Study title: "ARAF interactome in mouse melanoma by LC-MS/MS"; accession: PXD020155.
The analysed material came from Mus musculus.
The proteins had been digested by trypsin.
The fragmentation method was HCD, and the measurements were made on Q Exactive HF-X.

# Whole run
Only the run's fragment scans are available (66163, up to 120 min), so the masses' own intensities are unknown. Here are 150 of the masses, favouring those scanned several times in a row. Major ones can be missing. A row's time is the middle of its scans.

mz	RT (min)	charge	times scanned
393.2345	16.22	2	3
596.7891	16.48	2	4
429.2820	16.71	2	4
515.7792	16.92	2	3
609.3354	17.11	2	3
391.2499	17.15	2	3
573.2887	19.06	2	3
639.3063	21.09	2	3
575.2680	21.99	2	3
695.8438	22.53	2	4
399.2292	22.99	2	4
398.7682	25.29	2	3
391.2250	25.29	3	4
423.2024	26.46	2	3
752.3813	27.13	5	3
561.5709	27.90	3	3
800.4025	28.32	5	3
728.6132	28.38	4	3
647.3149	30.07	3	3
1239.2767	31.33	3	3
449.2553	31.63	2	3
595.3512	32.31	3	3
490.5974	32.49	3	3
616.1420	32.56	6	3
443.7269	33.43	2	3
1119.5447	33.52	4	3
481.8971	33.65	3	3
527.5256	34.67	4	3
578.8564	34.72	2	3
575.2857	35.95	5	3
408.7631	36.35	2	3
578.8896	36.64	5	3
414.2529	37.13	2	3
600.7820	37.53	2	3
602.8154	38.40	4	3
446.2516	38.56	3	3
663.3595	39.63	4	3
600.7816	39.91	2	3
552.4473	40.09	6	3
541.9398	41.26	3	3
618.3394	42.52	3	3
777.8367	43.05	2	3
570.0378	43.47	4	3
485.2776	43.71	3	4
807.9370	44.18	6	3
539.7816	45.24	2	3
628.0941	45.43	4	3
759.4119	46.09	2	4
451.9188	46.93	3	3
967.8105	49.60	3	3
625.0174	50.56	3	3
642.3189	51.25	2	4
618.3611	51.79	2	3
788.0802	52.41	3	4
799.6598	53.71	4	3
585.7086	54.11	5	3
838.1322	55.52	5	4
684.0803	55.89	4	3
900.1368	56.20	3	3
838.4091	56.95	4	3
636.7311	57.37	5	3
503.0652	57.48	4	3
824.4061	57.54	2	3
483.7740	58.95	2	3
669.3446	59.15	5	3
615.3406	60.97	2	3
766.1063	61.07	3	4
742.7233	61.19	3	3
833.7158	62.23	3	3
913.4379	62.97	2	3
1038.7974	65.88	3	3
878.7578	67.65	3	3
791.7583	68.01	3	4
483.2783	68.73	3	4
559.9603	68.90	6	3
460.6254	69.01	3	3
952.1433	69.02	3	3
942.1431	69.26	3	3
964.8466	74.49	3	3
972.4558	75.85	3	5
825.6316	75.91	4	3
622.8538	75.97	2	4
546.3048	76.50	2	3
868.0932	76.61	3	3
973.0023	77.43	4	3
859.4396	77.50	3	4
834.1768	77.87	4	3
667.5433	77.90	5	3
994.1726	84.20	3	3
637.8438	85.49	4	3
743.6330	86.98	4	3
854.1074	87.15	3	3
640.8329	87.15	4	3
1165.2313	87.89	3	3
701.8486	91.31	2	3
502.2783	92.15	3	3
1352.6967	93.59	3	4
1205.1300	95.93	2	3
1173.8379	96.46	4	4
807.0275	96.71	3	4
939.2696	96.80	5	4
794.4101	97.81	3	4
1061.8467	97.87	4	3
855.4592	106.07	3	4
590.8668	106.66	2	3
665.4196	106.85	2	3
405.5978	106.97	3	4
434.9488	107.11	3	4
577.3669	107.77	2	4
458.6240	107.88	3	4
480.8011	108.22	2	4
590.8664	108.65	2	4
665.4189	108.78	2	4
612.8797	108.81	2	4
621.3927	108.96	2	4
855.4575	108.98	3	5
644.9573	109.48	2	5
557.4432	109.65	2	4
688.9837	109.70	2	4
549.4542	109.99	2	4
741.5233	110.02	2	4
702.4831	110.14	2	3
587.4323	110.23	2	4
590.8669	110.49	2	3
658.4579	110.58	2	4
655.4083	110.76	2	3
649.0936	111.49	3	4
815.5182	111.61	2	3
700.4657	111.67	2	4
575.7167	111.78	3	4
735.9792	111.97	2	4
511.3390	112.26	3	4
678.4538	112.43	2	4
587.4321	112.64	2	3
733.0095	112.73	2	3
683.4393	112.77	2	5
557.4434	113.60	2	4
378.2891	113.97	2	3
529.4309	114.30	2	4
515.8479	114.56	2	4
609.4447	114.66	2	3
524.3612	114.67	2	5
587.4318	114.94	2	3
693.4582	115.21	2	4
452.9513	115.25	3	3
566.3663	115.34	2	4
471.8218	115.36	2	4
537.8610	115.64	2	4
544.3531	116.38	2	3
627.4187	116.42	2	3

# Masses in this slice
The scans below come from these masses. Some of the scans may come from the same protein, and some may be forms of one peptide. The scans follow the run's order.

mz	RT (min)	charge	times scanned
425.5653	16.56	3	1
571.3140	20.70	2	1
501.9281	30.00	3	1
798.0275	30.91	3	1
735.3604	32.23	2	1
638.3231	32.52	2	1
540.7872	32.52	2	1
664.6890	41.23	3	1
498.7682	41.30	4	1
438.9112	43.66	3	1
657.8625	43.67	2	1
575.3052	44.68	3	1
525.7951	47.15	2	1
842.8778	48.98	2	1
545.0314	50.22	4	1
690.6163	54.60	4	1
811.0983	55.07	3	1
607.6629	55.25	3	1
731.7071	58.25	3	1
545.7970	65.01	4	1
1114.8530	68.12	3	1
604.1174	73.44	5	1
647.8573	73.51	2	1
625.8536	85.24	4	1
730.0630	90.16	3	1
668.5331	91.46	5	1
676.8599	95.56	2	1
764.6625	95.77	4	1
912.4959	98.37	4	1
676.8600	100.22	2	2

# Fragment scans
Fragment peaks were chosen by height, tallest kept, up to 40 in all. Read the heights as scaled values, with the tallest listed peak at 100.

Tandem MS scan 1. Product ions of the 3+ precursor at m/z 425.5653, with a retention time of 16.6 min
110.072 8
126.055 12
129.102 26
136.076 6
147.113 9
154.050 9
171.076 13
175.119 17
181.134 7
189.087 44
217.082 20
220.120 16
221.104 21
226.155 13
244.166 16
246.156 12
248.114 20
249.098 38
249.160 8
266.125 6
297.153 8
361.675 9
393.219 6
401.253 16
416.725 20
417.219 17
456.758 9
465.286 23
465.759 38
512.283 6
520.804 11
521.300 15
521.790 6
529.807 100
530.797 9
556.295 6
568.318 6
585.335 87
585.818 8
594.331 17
Annotated peaks: 529.81 [y9 2+]; 189.09 [a2]; 129.10 [y1-H2O]; 465.29 [y8 2+]; 217.08 [b2]; 594.33 [y10 2+]; 401.25 [y7 2+]; 520.80 [y9-H2O 2+]; 147.11 [y1]; 585.82 [y10-NH3 2+]
Proposed peptides: {"SEEQSRLAARK": "almost certain"}

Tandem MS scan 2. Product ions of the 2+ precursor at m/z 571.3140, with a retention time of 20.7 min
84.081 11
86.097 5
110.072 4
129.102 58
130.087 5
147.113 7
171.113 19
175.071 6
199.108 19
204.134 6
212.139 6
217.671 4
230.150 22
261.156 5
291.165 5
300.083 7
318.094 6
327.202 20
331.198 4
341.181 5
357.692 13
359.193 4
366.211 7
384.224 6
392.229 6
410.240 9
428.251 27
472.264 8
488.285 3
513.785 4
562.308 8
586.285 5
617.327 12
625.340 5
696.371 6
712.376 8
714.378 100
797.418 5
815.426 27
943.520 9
Annotated peaks: 129.10 [y1-H2O]; 815.43 [y7]; 327.20 [b3]; 84.08 [imm. K-NH3]; 562.31 [p-H2O 2+]; 147.11 [y1]; 204.13 [y2]; 797.42 [y7-H2O]; 130.09 [y1-NH3]
Proposed peptides: {"KPTEEQPKGK": "highly likely"}
Likely interfering peptide: DSDLSHVQNK [z=2] - 261.16 [y2]; 318.09 [b3]; 488.29 [y4]; 625.34 [y5]; 712.38 [y6]

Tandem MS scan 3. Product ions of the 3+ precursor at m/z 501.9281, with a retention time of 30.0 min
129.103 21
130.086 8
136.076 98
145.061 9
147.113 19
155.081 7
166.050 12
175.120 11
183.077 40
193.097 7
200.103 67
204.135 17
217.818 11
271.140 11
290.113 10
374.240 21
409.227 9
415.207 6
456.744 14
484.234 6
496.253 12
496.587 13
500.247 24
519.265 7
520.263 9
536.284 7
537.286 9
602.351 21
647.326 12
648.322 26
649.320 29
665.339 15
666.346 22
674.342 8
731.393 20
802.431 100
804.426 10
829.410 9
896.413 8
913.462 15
Annotated peaks: 500.25 [b4]; 665.34 [b11 2+]; 496.59 [p-NH3 3+ 13C]; 496.25 [p-NH3 3+]; 175.12 [y1]; 674.34 [y11 2+]
Proposed peptides: {"RVEDLQREMATR": "highly likely"}
Likely interfering peptide: AQAEVEGLGK [z=2] - 147.11 [y1]; 200.10 [b2]; 204.14 [y2]; 271.14 [b3]; 374.24 [y4]; 602.35 [y6]; 731.39 [y7]; 802.43 [y8]

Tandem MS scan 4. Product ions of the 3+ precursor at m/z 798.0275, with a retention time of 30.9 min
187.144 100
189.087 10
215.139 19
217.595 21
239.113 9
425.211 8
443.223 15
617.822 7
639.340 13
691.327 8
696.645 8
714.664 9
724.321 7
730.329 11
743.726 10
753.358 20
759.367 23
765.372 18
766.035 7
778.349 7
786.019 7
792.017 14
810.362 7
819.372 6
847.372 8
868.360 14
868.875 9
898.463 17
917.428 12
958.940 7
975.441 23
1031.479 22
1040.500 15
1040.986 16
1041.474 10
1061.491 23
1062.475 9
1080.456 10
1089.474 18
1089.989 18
Annotated peaks: 187.14 [a2]; 1061.49 [b11-H3PO4]; 975.44 [b19 2+]; 215.14 [b2]; 1089.47 [y21 2+]; 765.37 [p-H3PO4 3+]; 898.46 [y9]; 443.22 [y4]; 1040.50 [y21-H3PO4 2+]; 868.36 [b17-H2O 2+]; 792.02 [p-H2O 3+]; 639.34 [y6]; 189.09 [internal TS]; 1080.46 [y21-H2O 2+]; 239.11 [internal TH]; 868.88 [b17-NH3 2+]; 425.21 [y4-H2O]; 958.94 [y18 2+]
Proposed peptides: {"TISSSSERGSS[Phospho]PTHSATPVHTSV": "about even", "TISSSSERGS[Phospho]SPTHSATPVHTSV": "less likely", "TISSSS[Phospho]ERGSSPTHSATPVHTSV": "less likely"}
Same sequence; the site is what is uncertain.

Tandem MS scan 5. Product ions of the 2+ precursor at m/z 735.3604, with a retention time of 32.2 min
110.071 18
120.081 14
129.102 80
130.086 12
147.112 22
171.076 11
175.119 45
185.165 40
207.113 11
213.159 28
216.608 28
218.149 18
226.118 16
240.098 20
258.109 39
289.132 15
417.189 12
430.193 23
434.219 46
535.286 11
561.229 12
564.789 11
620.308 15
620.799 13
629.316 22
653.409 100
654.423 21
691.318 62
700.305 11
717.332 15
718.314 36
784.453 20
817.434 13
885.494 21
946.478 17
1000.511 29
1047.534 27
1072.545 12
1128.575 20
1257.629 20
Annotated peaks: 129.10 [y1-H2O]; 258.11 [b3-H2O]; 1047.53 [y9]; 147.11 [y1]; 218.15 [y2]; 946.48 [y8]; 120.08 [imm. F]; 817.43 [y7]; 130.09 [y1-NH3]; 171.08 [b2-H2O]
Proposed peptides: {"STSFTENDLKEAK": "highly likely"}

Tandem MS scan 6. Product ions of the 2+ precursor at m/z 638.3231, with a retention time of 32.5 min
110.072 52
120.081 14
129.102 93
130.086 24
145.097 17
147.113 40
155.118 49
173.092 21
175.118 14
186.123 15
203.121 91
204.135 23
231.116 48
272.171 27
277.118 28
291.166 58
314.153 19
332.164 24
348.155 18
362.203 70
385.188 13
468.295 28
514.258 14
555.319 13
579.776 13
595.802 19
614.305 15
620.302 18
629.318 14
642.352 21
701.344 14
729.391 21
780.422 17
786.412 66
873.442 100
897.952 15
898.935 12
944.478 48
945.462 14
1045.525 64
Annotated peaks: 873.44 [y9]; 203.12 [a2]; 786.41 [y8]; 1045.53 [y11]; 231.12 [b2]; 944.48 [y10]; 468.30 [y4]; 272.17 [y2]; 332.16 [b3]; 642.35 [y6]; 173.09 [internal TA]; 729.39 [y7]; 314.15 [b3-H2O]; 145.10 [internal TA-CO]; 175.12 [y1]; 629.32 [p-H2O 2+]; 514.26 [y11-H2O 2+]; 385.19 [b4-H2O]; 555.32 [y5]; 579.78 [y12-H2O 2+]
Proposed peptides: {"VMTASGSSSPVPR": "almost certain"}

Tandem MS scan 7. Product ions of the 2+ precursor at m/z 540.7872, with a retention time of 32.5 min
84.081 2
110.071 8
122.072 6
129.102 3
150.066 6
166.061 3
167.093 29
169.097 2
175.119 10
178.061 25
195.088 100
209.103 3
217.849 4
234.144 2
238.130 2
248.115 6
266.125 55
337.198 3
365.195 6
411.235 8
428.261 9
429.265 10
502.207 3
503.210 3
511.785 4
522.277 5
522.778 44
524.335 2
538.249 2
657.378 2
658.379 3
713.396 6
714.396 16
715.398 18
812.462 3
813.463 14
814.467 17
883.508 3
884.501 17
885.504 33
Annotated peaks: 129.10 [y1-H2O]; 234.14 [y2]; 84.08 [imm. K-NH3]
Proposed peptides: {"QYTGVNAISK": "less likely"}

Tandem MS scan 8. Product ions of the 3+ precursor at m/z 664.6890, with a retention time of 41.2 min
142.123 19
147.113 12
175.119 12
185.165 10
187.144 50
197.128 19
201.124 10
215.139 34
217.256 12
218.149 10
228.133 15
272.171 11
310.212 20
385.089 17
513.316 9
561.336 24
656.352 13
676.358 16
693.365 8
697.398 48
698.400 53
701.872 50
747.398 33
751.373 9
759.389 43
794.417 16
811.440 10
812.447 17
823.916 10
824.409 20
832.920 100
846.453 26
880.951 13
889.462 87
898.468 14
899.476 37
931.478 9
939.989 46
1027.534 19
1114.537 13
Annotated peaks: 832.92 [y15 2+]; 889.46 [y16 2+]; 187.14 [a2]; 701.87 [y13 2+]; 939.99 [y17 2+]; 759.39 [y14 2+]; 215.14 [b2]; 747.40 [y7]; 561.34 [y5]; 310.21 [b3-H2O]; 824.41 [y15-NH3 2+]; 197.13 [b2-H2O]; 676.36 [y6]; 880.95 [y16-NH3 2+]; 147.11 [y1]; 823.92 [b15 2+]; 201.12 [y2-NH3]; 218.15 [y2]; 931.48 [y17-NH3 2+]; 693.37 [y13-NH3 2+]
Proposed peptides: {"LTIFDARQNSVADTNKAK": "almost certain"}

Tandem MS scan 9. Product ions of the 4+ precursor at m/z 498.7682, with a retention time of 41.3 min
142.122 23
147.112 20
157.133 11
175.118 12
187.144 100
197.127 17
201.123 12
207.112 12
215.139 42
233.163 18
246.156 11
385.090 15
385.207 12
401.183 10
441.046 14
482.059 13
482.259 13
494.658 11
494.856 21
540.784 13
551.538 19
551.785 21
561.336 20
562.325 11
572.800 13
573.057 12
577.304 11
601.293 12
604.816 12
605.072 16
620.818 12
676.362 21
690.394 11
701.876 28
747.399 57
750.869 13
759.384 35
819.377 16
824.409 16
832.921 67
The same neutral mass as scan 8, at another charge and at about the same time. The peaks in common include scan 8's b2, y1, y5, y6, y7, y13 2+, y14 2+ and y15 2+.
Annotated peaks: 187.14 [a2]; 832.92 [y15 2+]; 747.40 [y7]; 215.14 [b2]; 759.38 [y14 2+]; 701.88 [y13 2+]; 676.36 [y6]; 147.11 [y1]; 561.34 [y5]; 197.13 [b2-H2O]; 824.41 [y15-NH3 2+]; 750.87 [y14-NH3 2+]; 201.12 [y2-NH3]
Proposed peptides: {"LTIFDARQNSVADTNKAK": "highly likely"}

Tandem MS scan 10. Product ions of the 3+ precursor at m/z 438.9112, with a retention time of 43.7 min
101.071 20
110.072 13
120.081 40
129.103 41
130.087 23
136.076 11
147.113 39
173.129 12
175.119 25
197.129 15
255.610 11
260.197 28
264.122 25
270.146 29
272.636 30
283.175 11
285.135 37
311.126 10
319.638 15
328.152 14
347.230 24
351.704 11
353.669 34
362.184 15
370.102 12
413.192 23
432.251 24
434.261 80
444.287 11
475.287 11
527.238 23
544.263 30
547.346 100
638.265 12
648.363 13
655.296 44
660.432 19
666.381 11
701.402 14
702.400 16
Annotated peaks: 547.35 [y5]; 434.26 [y4]; 655.30 [b5]; 129.10 [y1-H2O]; 120.08 [imm. F]; 147.11 [y1]; 285.14 [b2]; 260.20 [y2]; 264.12 [b4 2+]; 347.23 [y3]; 413.19 [b3]; 527.24 [b4]; 130.09 [y1-NH3]; 101.07 [imm. Q]; 660.43 [y6]; 319.64 [b5-NH3 2+]; 328.15 [b5 2+]; 110.07 [imm. H]; 638.27 [b5-NH3]; 255.61 [b4-NH3 2+]
Proposed peptides: {"FHQNQLLSSLK": "almost certain"}

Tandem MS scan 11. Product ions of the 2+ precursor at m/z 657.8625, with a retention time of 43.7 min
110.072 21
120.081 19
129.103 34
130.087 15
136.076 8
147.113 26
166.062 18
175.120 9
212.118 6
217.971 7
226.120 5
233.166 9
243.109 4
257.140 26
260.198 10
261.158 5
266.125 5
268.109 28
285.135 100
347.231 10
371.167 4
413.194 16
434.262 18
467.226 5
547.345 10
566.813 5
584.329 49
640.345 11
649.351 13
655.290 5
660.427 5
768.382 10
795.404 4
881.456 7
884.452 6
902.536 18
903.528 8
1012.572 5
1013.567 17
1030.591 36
The same neutral mass as scan 10, at another charge and at about the same time. Recurring here: that scan's b3, b5, y1, y2, y3, y4, y5 and y6.
Annotated peaks: 285.14 [b2]; 584.33 [y10 2+]; 1030.59 [y9]; 129.10 [y1-H2O]; 147.11 [y1]; 257.14 [a2]; 110.07 [imm. H]; 120.08 [imm. F]; 902.54 [y8]; 434.26 [y4]; 1013.57 [y9-NH3]; 413.19 [b3]; 130.09 [y1-NH3]; 649.35 [p-NH3 2+]; 547.35 [y5]; 347.23 [y3]; 260.20 [y2]; 768.38 [b6]; 881.46 [b7]; 660.43 [y6]; 655.29 [b5]; 266.13 [internal HQ]; 1012.57 [y9-H2O]; 243.11 [internal QN]; 371.17 [internal QNQ]
Proposed peptides: {"FHQNQLLSSLK": "almost certain"}

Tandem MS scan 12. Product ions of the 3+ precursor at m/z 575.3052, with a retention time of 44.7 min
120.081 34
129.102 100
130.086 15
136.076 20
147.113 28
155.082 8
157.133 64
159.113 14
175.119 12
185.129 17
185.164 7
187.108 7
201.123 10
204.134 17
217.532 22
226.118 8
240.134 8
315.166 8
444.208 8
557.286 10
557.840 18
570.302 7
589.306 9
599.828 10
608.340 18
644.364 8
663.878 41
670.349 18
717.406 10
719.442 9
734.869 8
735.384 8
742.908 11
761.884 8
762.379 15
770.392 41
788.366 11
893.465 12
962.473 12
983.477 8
Annotated peaks: 129.10 [y1-H2O]; 157.13 [a2]; 770.39 [y14 2+]; 120.08 [imm. F]; 147.11 [y1]; 670.35 [y12 2+]; 608.34 [y5]; 185.13 [b2]; 204.13 [y2]; 130.09 [y1-NH3]; 762.38 [y14-NH3 2+ 13C]; 444.21 [internal AEKD]; 734.87 [y13 2+]; 761.88 [y14-NH3 2+]; 315.17 [y3-H2O]; 187.11 [y2-NH3]
Proposed peptides: {"AIAEKDLGNGFFKEGK": "highly likely"}

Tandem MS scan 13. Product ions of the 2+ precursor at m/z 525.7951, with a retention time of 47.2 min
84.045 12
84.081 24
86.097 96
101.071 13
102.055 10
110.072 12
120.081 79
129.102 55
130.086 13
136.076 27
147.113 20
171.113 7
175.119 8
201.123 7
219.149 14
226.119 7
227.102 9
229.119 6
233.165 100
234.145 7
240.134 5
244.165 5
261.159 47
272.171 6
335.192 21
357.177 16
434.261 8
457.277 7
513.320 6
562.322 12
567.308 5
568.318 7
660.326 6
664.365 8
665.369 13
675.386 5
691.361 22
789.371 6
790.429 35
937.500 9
Annotated peaks: 233.17 [a2]; 86.10 [imm. L/I]; 120.08 [imm. F]; 129.10 [y1-H2O]; 261.16 [b2]; 790.43 [y7]; 84.08 [imm. K-NH3]; 691.36 [y6]; 335.19 [y3]; 147.11 [y1]; 357.18 [internal VEQ]; 130.09 [y1-NH3]; 101.07 [imm. Q]; 84.05 [imm. E-H2O]; 562.32 [y5]; 102.06 [imm. E]; 937.50 [y8]; 434.26 [y4]; 234.15 [y2]; 201.12 [internal VT]; 229.12 [internal VE]
Proposed peptides: {"LFVEQVTSK": "almost certain"}

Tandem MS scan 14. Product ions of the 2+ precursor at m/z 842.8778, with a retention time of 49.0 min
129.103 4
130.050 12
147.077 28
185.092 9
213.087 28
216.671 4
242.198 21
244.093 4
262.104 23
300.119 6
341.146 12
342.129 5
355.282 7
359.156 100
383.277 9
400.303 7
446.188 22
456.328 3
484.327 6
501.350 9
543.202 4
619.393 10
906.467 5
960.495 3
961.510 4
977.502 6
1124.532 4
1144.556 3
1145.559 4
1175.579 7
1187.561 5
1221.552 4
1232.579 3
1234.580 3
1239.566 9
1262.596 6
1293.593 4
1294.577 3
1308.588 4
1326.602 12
Annotated peaks: 359.16 [y3]; 147.08 [y1]; 213.09 [internal PD]; 262.10 [y2]; 446.19 [y4]; 242.20 [a2]; 130.05 [y1-NH3]; 341.15 [y3-H2O]; 1326.60 [b11]; 1239.57 [b10]; 185.09 [internal SP]; 383.28 [b3]; 355.28 [a3]; 300.12 [internal DSP]; 484.33 [b4]; 342.13 [y3-NH3]; 961.51 [b8]; 1308.59 [b11-H2O]; 1221.55 [b10-H2O]; 1124.53 [b9]; 244.09 [y2-H2O]; 543.20 [y5-H2O]; 456.33 [a4]
Proposed peptides: {"RIITYNEAM[Dioxidation]DSPDQ": "highly likely"}

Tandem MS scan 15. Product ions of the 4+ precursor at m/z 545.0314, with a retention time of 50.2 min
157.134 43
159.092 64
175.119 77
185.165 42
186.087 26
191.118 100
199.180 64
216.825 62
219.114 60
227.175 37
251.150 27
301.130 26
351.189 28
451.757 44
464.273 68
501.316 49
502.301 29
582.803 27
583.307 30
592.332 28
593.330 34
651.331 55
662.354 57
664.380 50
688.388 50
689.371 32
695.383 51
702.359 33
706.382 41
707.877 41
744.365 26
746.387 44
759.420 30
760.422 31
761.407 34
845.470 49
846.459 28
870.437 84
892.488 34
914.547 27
Annotated peaks: 159.09 [imm. W]; 688.39 [y5]; 702.36 [y11-H2O 2+]; 502.30 [y4]
Proposed peptides: {"AAIVYHTKEM[Oxidation]ESIWNLQK": "about even"}
Likely interfering peptide: GRHIPVAWENKDIYAAAIR [z=4] - 175.12 [y1]; 351.19 [b3]; 464.27 [b4]; 501.32 [y5]; 664.38 [y6]; 892.49 [y8]

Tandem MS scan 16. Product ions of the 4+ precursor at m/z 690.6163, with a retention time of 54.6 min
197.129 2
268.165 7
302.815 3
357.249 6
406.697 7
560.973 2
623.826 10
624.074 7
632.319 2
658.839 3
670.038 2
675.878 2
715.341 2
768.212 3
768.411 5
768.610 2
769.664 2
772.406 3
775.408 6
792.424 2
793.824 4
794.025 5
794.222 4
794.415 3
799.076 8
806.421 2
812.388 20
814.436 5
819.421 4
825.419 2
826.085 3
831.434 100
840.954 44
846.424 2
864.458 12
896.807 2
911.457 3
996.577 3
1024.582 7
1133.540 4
Annotated peaks: 831.43 [y25 3+]; 840.95 [y17 2+]; 864.46 [y26 3+]; 623.83 [y25 4+]; 799.08 [y24 3+]; 268.17 [b3]; 624.07 [y25 4+ 13C]; 775.41 [y23 3+]; 658.84 [y13 2+]; 792.42 [y16 2+]; 197.13 [internal PV]; 560.97 [y17 3+]; 896.81 [y27 3+]
Proposed peptides: {"APVPAAATREDPPAVAGDRDALLAATSR": "highly likely"}

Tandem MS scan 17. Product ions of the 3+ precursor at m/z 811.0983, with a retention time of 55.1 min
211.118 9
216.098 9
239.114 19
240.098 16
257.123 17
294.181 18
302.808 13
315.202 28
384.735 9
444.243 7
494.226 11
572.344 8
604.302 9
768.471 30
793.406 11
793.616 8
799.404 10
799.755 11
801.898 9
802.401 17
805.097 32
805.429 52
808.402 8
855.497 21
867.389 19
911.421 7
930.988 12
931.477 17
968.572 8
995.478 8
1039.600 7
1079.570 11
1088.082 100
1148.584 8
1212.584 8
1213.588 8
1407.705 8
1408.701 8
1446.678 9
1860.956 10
Annotated peaks: 1088.08 [y19 2+]; 805.43 [p-NH3 3+]; 805.10 [p-H2O 3+]; 768.47 [y7]; 315.20 [y3]; 855.50 [y8]; 239.11 [b2-H2O]; 257.12 [b2]; 240.10 [b2-NH3]; 1079.57 [y19-NH3 2+]; 384.74 [y7 2+]; 1446.68 [b12-NH3]; 1213.59 [b10-NH3 13C]; 572.34 [y5]; 1212.58 [b10-NH3]; 968.57 [y9]; 1039.60 [y10]; 444.24 [y4]
Proposed peptides: {"QQPYQMRPSLYALSPVKEPAK": "highly likely"}

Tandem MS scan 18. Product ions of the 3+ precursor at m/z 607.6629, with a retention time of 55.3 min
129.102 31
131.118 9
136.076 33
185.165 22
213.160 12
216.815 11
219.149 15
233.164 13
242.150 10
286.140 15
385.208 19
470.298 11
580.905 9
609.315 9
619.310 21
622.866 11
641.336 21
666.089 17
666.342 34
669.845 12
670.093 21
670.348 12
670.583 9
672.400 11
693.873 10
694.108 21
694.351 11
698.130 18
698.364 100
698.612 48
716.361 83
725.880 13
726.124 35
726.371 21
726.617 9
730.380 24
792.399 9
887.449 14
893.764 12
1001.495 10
Annotated peaks: 136.08 [imm. Y]; 129.10 [y1-H2O]; 622.87 [y12 2+]; 672.40 [y13 2+]
Proposed peptides: {"DAYQVILDGVKGGTKEK": "about even"}

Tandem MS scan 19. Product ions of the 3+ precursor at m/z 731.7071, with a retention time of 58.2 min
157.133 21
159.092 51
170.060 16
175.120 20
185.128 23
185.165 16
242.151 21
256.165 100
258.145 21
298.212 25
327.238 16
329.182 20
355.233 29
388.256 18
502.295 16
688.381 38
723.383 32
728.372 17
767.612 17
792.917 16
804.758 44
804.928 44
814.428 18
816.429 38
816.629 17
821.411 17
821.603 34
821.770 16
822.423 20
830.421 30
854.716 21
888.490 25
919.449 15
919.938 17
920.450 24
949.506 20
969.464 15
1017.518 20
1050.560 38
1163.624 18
Annotated peaks: 256.17 [b3]; 159.09 [imm. W]; 688.38 [y5]; 355.23 [b4]; 888.49 [y7]; 258.15 [y2-NH3]; 1017.52 [y8]; 388.26 [y3]; 919.94 [y14 2+]; 327.24 [a4]; 502.30 [y4]; 969.46 [y15 2+]
Proposed peptides: {"AAIVYH[Oxidation]TKEM[Oxidation]ESIWNLQK": "less likely"}

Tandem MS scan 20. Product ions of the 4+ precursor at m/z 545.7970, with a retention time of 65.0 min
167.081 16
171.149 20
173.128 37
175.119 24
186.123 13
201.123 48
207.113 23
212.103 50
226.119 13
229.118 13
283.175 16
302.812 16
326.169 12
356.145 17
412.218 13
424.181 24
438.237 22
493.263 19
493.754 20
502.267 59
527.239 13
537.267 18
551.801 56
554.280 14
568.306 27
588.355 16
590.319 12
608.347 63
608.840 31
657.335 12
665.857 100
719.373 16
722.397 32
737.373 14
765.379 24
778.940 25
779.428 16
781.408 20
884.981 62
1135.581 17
Annotated peaks: 665.86 [y11 2+]; 608.35 [y10 2+]; 884.98 [y15 2+]; 502.27 [y8 2+]; 551.80 [y9 2+]; 212.10 [internal PN]; 201.12 [b2]; 173.13 [a2]; 722.40 [y12 2+]; 778.94 [y13 2+]; 424.18 [internal PNPD]; 175.12 [y1]; 438.24 [y7 2+]; 493.75 [y8-NH3 2+]; 493.26 [y8-H2O 2+]; 537.27 [internal PNPDL]; 719.37 [b7-H2O]; 588.36 [y4]; 554.28 [internal PDLLD]; 229.12 [internal DL]; 412.22 [b4]; 590.32 [y15 3+]; 326.17 [internal PDL]
Proposed peptides: {"VTPNPDLLDLVQTADEKRR": "almost certain"}

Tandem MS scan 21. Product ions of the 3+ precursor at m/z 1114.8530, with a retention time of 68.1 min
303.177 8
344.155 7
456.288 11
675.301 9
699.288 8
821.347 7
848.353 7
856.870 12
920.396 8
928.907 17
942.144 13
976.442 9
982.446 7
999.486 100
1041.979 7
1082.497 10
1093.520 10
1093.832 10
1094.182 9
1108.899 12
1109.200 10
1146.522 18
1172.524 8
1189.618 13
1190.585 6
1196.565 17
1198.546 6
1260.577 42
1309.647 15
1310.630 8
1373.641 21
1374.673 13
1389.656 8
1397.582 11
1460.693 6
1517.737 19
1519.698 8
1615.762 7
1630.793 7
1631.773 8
Annotated peaks: 1517.74 [y14]; 1189.62 [y10]; 856.87 [b15 2+]; 1397.58 [b12]; 456.29 [y4]; 1093.52 [y20-H2O 2+]; 1310.63 [y24 2+]; 699.29 [b12 2+]; 1389.66 [y12]; 821.35 [b14 2+]; 1630.79 [y15]; 1041.98 [b19 2+]; 848.35 [b15-NH3 2+]; 1460.69 [y13]
Proposed peptides: {"QRDHGEVGMEEEPFALGAEASNFQQEPIAR": "highly likely"}

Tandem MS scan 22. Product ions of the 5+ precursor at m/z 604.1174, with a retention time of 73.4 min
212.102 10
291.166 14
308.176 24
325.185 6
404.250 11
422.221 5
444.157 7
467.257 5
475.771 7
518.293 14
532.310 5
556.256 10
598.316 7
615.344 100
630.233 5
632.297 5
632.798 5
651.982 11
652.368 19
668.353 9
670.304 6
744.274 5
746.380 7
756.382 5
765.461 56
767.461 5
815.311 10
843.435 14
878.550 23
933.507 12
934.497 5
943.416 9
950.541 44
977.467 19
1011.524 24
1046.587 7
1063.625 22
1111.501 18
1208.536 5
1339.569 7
Annotated peaks: -
Proposed peptides: unassigned

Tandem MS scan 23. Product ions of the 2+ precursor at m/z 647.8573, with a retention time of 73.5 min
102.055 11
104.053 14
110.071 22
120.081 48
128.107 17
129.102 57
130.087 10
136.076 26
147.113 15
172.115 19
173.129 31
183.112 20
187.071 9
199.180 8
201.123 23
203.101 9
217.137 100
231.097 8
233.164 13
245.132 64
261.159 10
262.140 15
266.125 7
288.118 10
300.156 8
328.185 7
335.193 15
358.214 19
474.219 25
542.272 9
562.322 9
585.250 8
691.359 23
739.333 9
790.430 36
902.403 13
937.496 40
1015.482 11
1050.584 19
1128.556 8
Against scan 13, this peptide measures about 244.12 Da heavier. Recurring here: that scan's y1, y3, y5, y6, y7 and y8.
Annotated peaks: 217.14 [a2]; 245.13 [b2]; 129.10 [y1-H2O]; 120.08 [imm. F]; 937.50 [y8]; 790.43 [y7]; 691.36 [y6]; 358.21 [b3]; 1050.58 [y9]; 147.11 [y1]; 335.19 [y3]; 104.05 [imm. M]; 233.16 [internal LF-CO]; 102.06 [imm. E]; 261.16 [internal LF]; 130.09 [y1-NH3]; 562.32 [y5]
Proposed peptides: {"MLLFVEQVTSK": "almost certain"}
Likely interfering peptide: VTEGLVDVILYHQPDDK [z=3] - 201.12 [b2]; 262.14 [y2]; 474.22 [y4]; 739.33 [y6]; 902.40 [y7]; 1015.48 [y8]

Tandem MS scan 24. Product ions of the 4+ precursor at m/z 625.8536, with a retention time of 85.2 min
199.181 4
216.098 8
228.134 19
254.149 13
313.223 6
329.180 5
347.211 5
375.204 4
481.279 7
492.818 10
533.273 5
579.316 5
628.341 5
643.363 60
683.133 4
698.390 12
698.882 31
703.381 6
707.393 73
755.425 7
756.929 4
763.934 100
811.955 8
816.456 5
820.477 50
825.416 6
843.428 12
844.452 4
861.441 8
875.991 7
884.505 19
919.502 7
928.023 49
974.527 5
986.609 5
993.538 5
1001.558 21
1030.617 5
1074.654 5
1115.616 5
Annotated peaks: 763.93 [y13 2+]; 707.39 [y12 2+]; 643.36 [y11 2+]; 820.48 [y14 2+]; 928.02 [y16 2+]; 698.88 [y12-NH3 2+]; 1001.56 [y17 2+]; 884.51 [y15 2+]; 228.13 [internal LGG]; 254.15 [b3-H2O]; 698.39 [y12-H2O 2+]; 843.43 [b9-H2O]; 492.82 [y8 2+]; 811.96 [y14-NH3 2+]; 216.10 [internal SQ]; 861.44 [b9]; 755.43 [y13-NH3 2+]; 481.28 [b6-H2O]; 919.50 [y16-NH3 2+]; 875.99 [y15-NH3 2+]; 313.22 [y3-H2O]; 974.53 [b10]; 628.34 [b7-H2O]; 329.18 [b4]; 375.20 [internal GGLF]
Proposed peptides: {"GTLGGLFSQILQGEDIVRERAIK": "highly likely"}

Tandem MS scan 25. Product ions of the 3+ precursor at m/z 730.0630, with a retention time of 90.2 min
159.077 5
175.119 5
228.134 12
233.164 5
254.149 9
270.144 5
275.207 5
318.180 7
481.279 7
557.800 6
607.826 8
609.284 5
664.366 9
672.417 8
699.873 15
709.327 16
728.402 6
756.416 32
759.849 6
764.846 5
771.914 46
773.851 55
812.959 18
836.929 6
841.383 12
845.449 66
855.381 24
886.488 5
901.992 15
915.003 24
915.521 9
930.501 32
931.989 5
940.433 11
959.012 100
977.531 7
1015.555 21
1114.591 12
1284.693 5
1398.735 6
Against scan 24, this peptide measures about 312.22 Da lighter. Shifted by that mass, divided by the ion's charge: that scan's y13 2+ to 607.83 (y10 2+ here), y14 2+ to 664.37 (y11 2+ here), y15 2+ to 728.40 (y12 2+ here), y16 2+ to 771.91 (y13 2+ here), y17 2+ to 845.45 (y14 2+ here).
Annotated peaks: 959.01 [y17 2+]; 845.45 [y14 2+]; 771.91 [y13 2+]; 930.50 [y16 2+]; 1015.56 [y18 2+]; 901.99 [y15 2+]; 228.13 [internal LGG]; 254.15 [b3-H2O]; 664.37 [y11 2+]; 672.42 [y5]; 607.83 [y10 2+]; 318.18 [internal GLF]; 481.28 [b6-H2O]; 728.40 [y12 2+]; 836.93 [y14-NH3 2+]; 159.08 [b2]; 175.12 [y1]
Proposed peptides: {"GTLGGLFSQILQGEDIVRER": "almost certain"}

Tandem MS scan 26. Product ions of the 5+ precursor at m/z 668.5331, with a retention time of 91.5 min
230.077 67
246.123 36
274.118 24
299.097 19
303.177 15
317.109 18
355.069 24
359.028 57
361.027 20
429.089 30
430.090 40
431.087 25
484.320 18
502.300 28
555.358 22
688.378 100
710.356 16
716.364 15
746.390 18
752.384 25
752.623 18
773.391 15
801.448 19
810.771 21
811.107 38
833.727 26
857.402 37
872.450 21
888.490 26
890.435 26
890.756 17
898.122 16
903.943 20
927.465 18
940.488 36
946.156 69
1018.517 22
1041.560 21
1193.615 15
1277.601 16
Annotated peaks: 688.38 [y5]; 946.16 [y24 3+]; 230.08 [b2]; 811.11 [y20 3+ 13C]; 502.30 [y4]; 888.49 [y7]; 810.77 [y20 3+]; 903.94 [y14 2+]; 299.10 [b3-H2O]; 801.45 [y6]; 317.11 [b3]; 1277.60 [y10]; 898.12 [y22 3+]
Proposed peptides: {"NDSWGSFDLRAAIVYHTKEMESIWNLQK": "highly likely"}

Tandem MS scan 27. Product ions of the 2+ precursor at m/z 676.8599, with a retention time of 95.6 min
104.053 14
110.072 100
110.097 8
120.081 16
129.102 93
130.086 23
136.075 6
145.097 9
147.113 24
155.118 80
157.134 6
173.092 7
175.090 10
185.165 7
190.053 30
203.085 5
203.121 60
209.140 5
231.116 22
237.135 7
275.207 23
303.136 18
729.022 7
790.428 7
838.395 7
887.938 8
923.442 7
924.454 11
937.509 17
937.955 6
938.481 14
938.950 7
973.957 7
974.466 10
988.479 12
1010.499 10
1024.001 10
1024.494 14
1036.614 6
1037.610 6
Against scan 23, the neutral mass is about 58.01 Da heavier. Recurring here: scan 23's y1, y7 and y8. Shifted by that mass: that scan's b2 to 303.14.
Annotated peaks: 129.10 [y1-H2O]; 190.05 [b1]; 147.11 [y1]; 130.09 [y1-NH3]; 303.14 [b2]; 937.51 [y8]; 120.08 [imm. F]; 104.05 [imm. M]; 790.43 [y7]
Proposed peptides: {"[Acetyl]-M[Oxidation]LLFVEQVTSK": "almost certain"}

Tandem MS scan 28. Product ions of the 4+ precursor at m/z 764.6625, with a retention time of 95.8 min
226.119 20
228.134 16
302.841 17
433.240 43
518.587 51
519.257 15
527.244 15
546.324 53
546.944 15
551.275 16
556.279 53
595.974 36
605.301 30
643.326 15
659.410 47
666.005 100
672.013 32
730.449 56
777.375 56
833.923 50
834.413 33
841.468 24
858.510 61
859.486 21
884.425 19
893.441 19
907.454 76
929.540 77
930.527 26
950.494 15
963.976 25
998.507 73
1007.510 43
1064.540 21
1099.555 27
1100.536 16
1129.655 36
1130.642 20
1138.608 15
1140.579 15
Annotated peaks: 929.54 [y10]; 907.45 [b16 2+]; 998.51 [b18-H2O 2+]; 858.51 [y9]; 730.45 [y8]; 777.38 [b14 2+]; 546.32 [y6]; 556.28 [b15 3+]; 518.59 [b14 3+]; 833.92 [b15 2+]; 659.41 [y7]; 433.24 [y5]; 1007.51 [b18 2+]; 1129.66 [y12]; 672.01 [b18 3+]; 605.30 [b16 3+]; 1099.56 [b20 2+]; 841.47 [y9-NH3]; 228.13 [internal LGG]; 551.28 [b10 2+]
Proposed peptides: {"SPVFRRDGADIHSDLFISIAQAILGGTAK": "highly likely"}

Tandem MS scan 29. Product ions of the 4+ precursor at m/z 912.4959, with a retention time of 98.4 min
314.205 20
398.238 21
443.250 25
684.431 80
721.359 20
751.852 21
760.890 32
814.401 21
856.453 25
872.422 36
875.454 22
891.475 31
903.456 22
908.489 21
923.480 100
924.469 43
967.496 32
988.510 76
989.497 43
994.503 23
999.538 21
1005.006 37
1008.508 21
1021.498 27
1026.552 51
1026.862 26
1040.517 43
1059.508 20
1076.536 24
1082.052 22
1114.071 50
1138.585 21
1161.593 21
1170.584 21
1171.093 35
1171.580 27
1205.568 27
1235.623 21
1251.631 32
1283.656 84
Annotated peaks: 923.48 [y15 2+]; 1283.66 [y21 2+]; 684.43 [b6]; 988.51 [y25 3+]; 1114.07 [y18 2+]; 1040.52 [y17 2+]; 1005.01 [y16 2+]; 1171.09 [y19 2+ 13C]; 760.89 [y12 2+]; 891.48 [y15-CH4SO 2+]; 443.25 [b4]; 1082.05 [y18-CH4SO 2+]; 903.46 [y7-NH3]; 1170.58 [y19 2+]; 398.24 [internal PTAK]; 1161.59 [y19-H2O 2+]; 314.21 [b3]
Proposed peptides: {"SLIEKIPTAKPELFAYPLDWSIVDSILM[Oxidation]ERR": "highly likely"}

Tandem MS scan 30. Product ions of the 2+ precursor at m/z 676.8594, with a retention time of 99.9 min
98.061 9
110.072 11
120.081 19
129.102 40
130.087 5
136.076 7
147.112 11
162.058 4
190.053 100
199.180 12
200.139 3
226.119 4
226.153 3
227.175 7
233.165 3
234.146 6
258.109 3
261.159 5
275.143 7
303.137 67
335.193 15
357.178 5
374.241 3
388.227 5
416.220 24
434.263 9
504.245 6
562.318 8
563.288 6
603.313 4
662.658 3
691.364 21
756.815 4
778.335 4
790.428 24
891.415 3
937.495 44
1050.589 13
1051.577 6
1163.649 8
The same precursor as scan 27, but 4 min later. Recurring here: scan 27's b1, b2, y1, y7 and y8.
Annotated peaks: 190.05 [b1]; 303.14 [b2]; 937.50 [y8]; 129.10 [y1-H2O]; 790.43 [y7]; 416.22 [b3]; 691.36 [y6]; 120.08 [imm. F]; 335.19 [y3]; 1050.59 [y9]; 199.18 [internal LL-CO]; 147.11 [y1]; 434.26 [y4]; 562.32 [y5]; 1163.65 [y10]; 227.18 [internal LL]; 275.14 [a2]; 234.15 [y2]; 563.29 [b4]; 504.25 [internal FVEQ]; 388.23 [a3]; 130.09 [y1-NH3]; 357.18 [internal VEQ]; 261.16 [internal LF]; 162.06 [a1]; 374.24 [internal LLF]; 258.11 [internal EQ]; 233.17 [internal LF-CO]
Proposed peptides: {"[Acetyl]-M[Oxidation]LLFVEQVTSK": "almost certain"}

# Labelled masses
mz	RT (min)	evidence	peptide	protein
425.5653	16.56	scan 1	SEEQSRLAARK	Tbp
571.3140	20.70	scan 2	KPTEEQPKGK	Trdn
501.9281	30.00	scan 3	RVEDLQREMATR	Mtmr1
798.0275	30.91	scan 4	TISSSSERGSS[Phospho]PTHSATPVHTSV (only a guess)	Mtmr1, if the peptide is right
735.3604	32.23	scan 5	STSFTENDLKEAK	Synpo
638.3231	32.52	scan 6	VMTASGSSSPVPR	Synpo
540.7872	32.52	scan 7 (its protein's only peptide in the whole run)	QYTGVNAISK (only a guess)	Actr3, if the peptide is right (rests on one peptide)
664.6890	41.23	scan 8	LTIFDARQNSVADTNKAK	Mtmr1
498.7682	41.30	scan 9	LTIFDARQNSVADTNKAK	Mtmr1
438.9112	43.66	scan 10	FHQNQLLSSLK	Zfp36l1
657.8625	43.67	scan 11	FHQNQLLSSLK	Zfp36l1
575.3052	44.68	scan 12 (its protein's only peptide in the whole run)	AIAEKDLGNGFFKEGK	Rpap3 (rests on one peptide)
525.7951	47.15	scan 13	LFVEQVTSK	Larp4
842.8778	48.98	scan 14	RIITYNEAM[Dioxidation]DSPDQ	Nufip2
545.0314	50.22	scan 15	AAIVYHTKEM[Oxidation]ESIWNLQK (uncertain)	Nufip2, if the peptide is right
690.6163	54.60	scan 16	APVPAAATREDPPAVAGDRDALLAATSR	Larp1b
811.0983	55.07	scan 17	QQPYQMRPSLYALSPVKEPAK	Synpo
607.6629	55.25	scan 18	DAYQVILDGVKGGTKEK (uncertain)	Api5, if the peptide is right
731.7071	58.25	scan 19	AAIVYH[Oxidation]TKEM[Oxidation]ESIWNLQK (only a guess)	Nufip2, if the peptide is right
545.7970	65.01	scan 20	VTPNPDLLDLVQTADEKRR	Synpo
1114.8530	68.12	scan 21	QRDHGEVGMEEEPFALGAEASNFQQEPIAR	Synpo
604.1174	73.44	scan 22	no label	-
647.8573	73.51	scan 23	MLLFVEQVTSK	Larp4
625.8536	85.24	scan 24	GTLGGLFSQILQGEDIVRERAIK	Api5
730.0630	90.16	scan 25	GTLGGLFSQILQGEDIVRER	Api5
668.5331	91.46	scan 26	NDSWGSFDLRAAIVYHTKEMESIWNLQK	Nufip2
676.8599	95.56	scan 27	[Acetyl]-M[Oxidation]LLFVEQVTSK	Larp4
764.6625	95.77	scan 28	SPVFRRDGADIHSDLFISIAQAILGGTAK	Dnaja3
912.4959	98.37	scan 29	SLIEKIPTAKPELFAYPLDWSIVDSILM[Oxidation]ERR	Rbm25
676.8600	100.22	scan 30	[Acetyl]-M[Oxidation]LLFVEQVTSK	Larp4

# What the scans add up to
- Scans 3, 8 and 9: 2 peptides of Phosphatidylinositol-3-phosphate phosphatase MTMR1 (Mtmr1, Q9Z2C4). These scans cover residues 341-358 and 635-646 of its 669 residues. Scan 4 may belong here too.
- Scans 5, 6, 17, 20 and 21: 5 peptides of Synaptopodin (Synpo, Q8CC35). These scans cover residues 110-122, 132-144, 620-668 and 792-812 of its 929 residues.
- Scans 13, 23, 27 and 30: 2 peptides of La ribonucleoprotein 4 (Larp4, A0A2R8W6Y5). These scans cover residues 1-11 of its 610 residues.
- Scans 14 and 26: 2 peptides of FMR1-interacting protein NUFIP2 (Nufip2, Q5F2E7). These scans cover residues 647-674 and 679-692 of its 692 residues. Scans 15 and 19 may belong here too.
- Scans 24 and 25: 2 peptides of Apoptosis inhibitor 5 (Api5, O35841). These scans cover residues 131-153 of its 504 residues. Scan 18 may belong here too.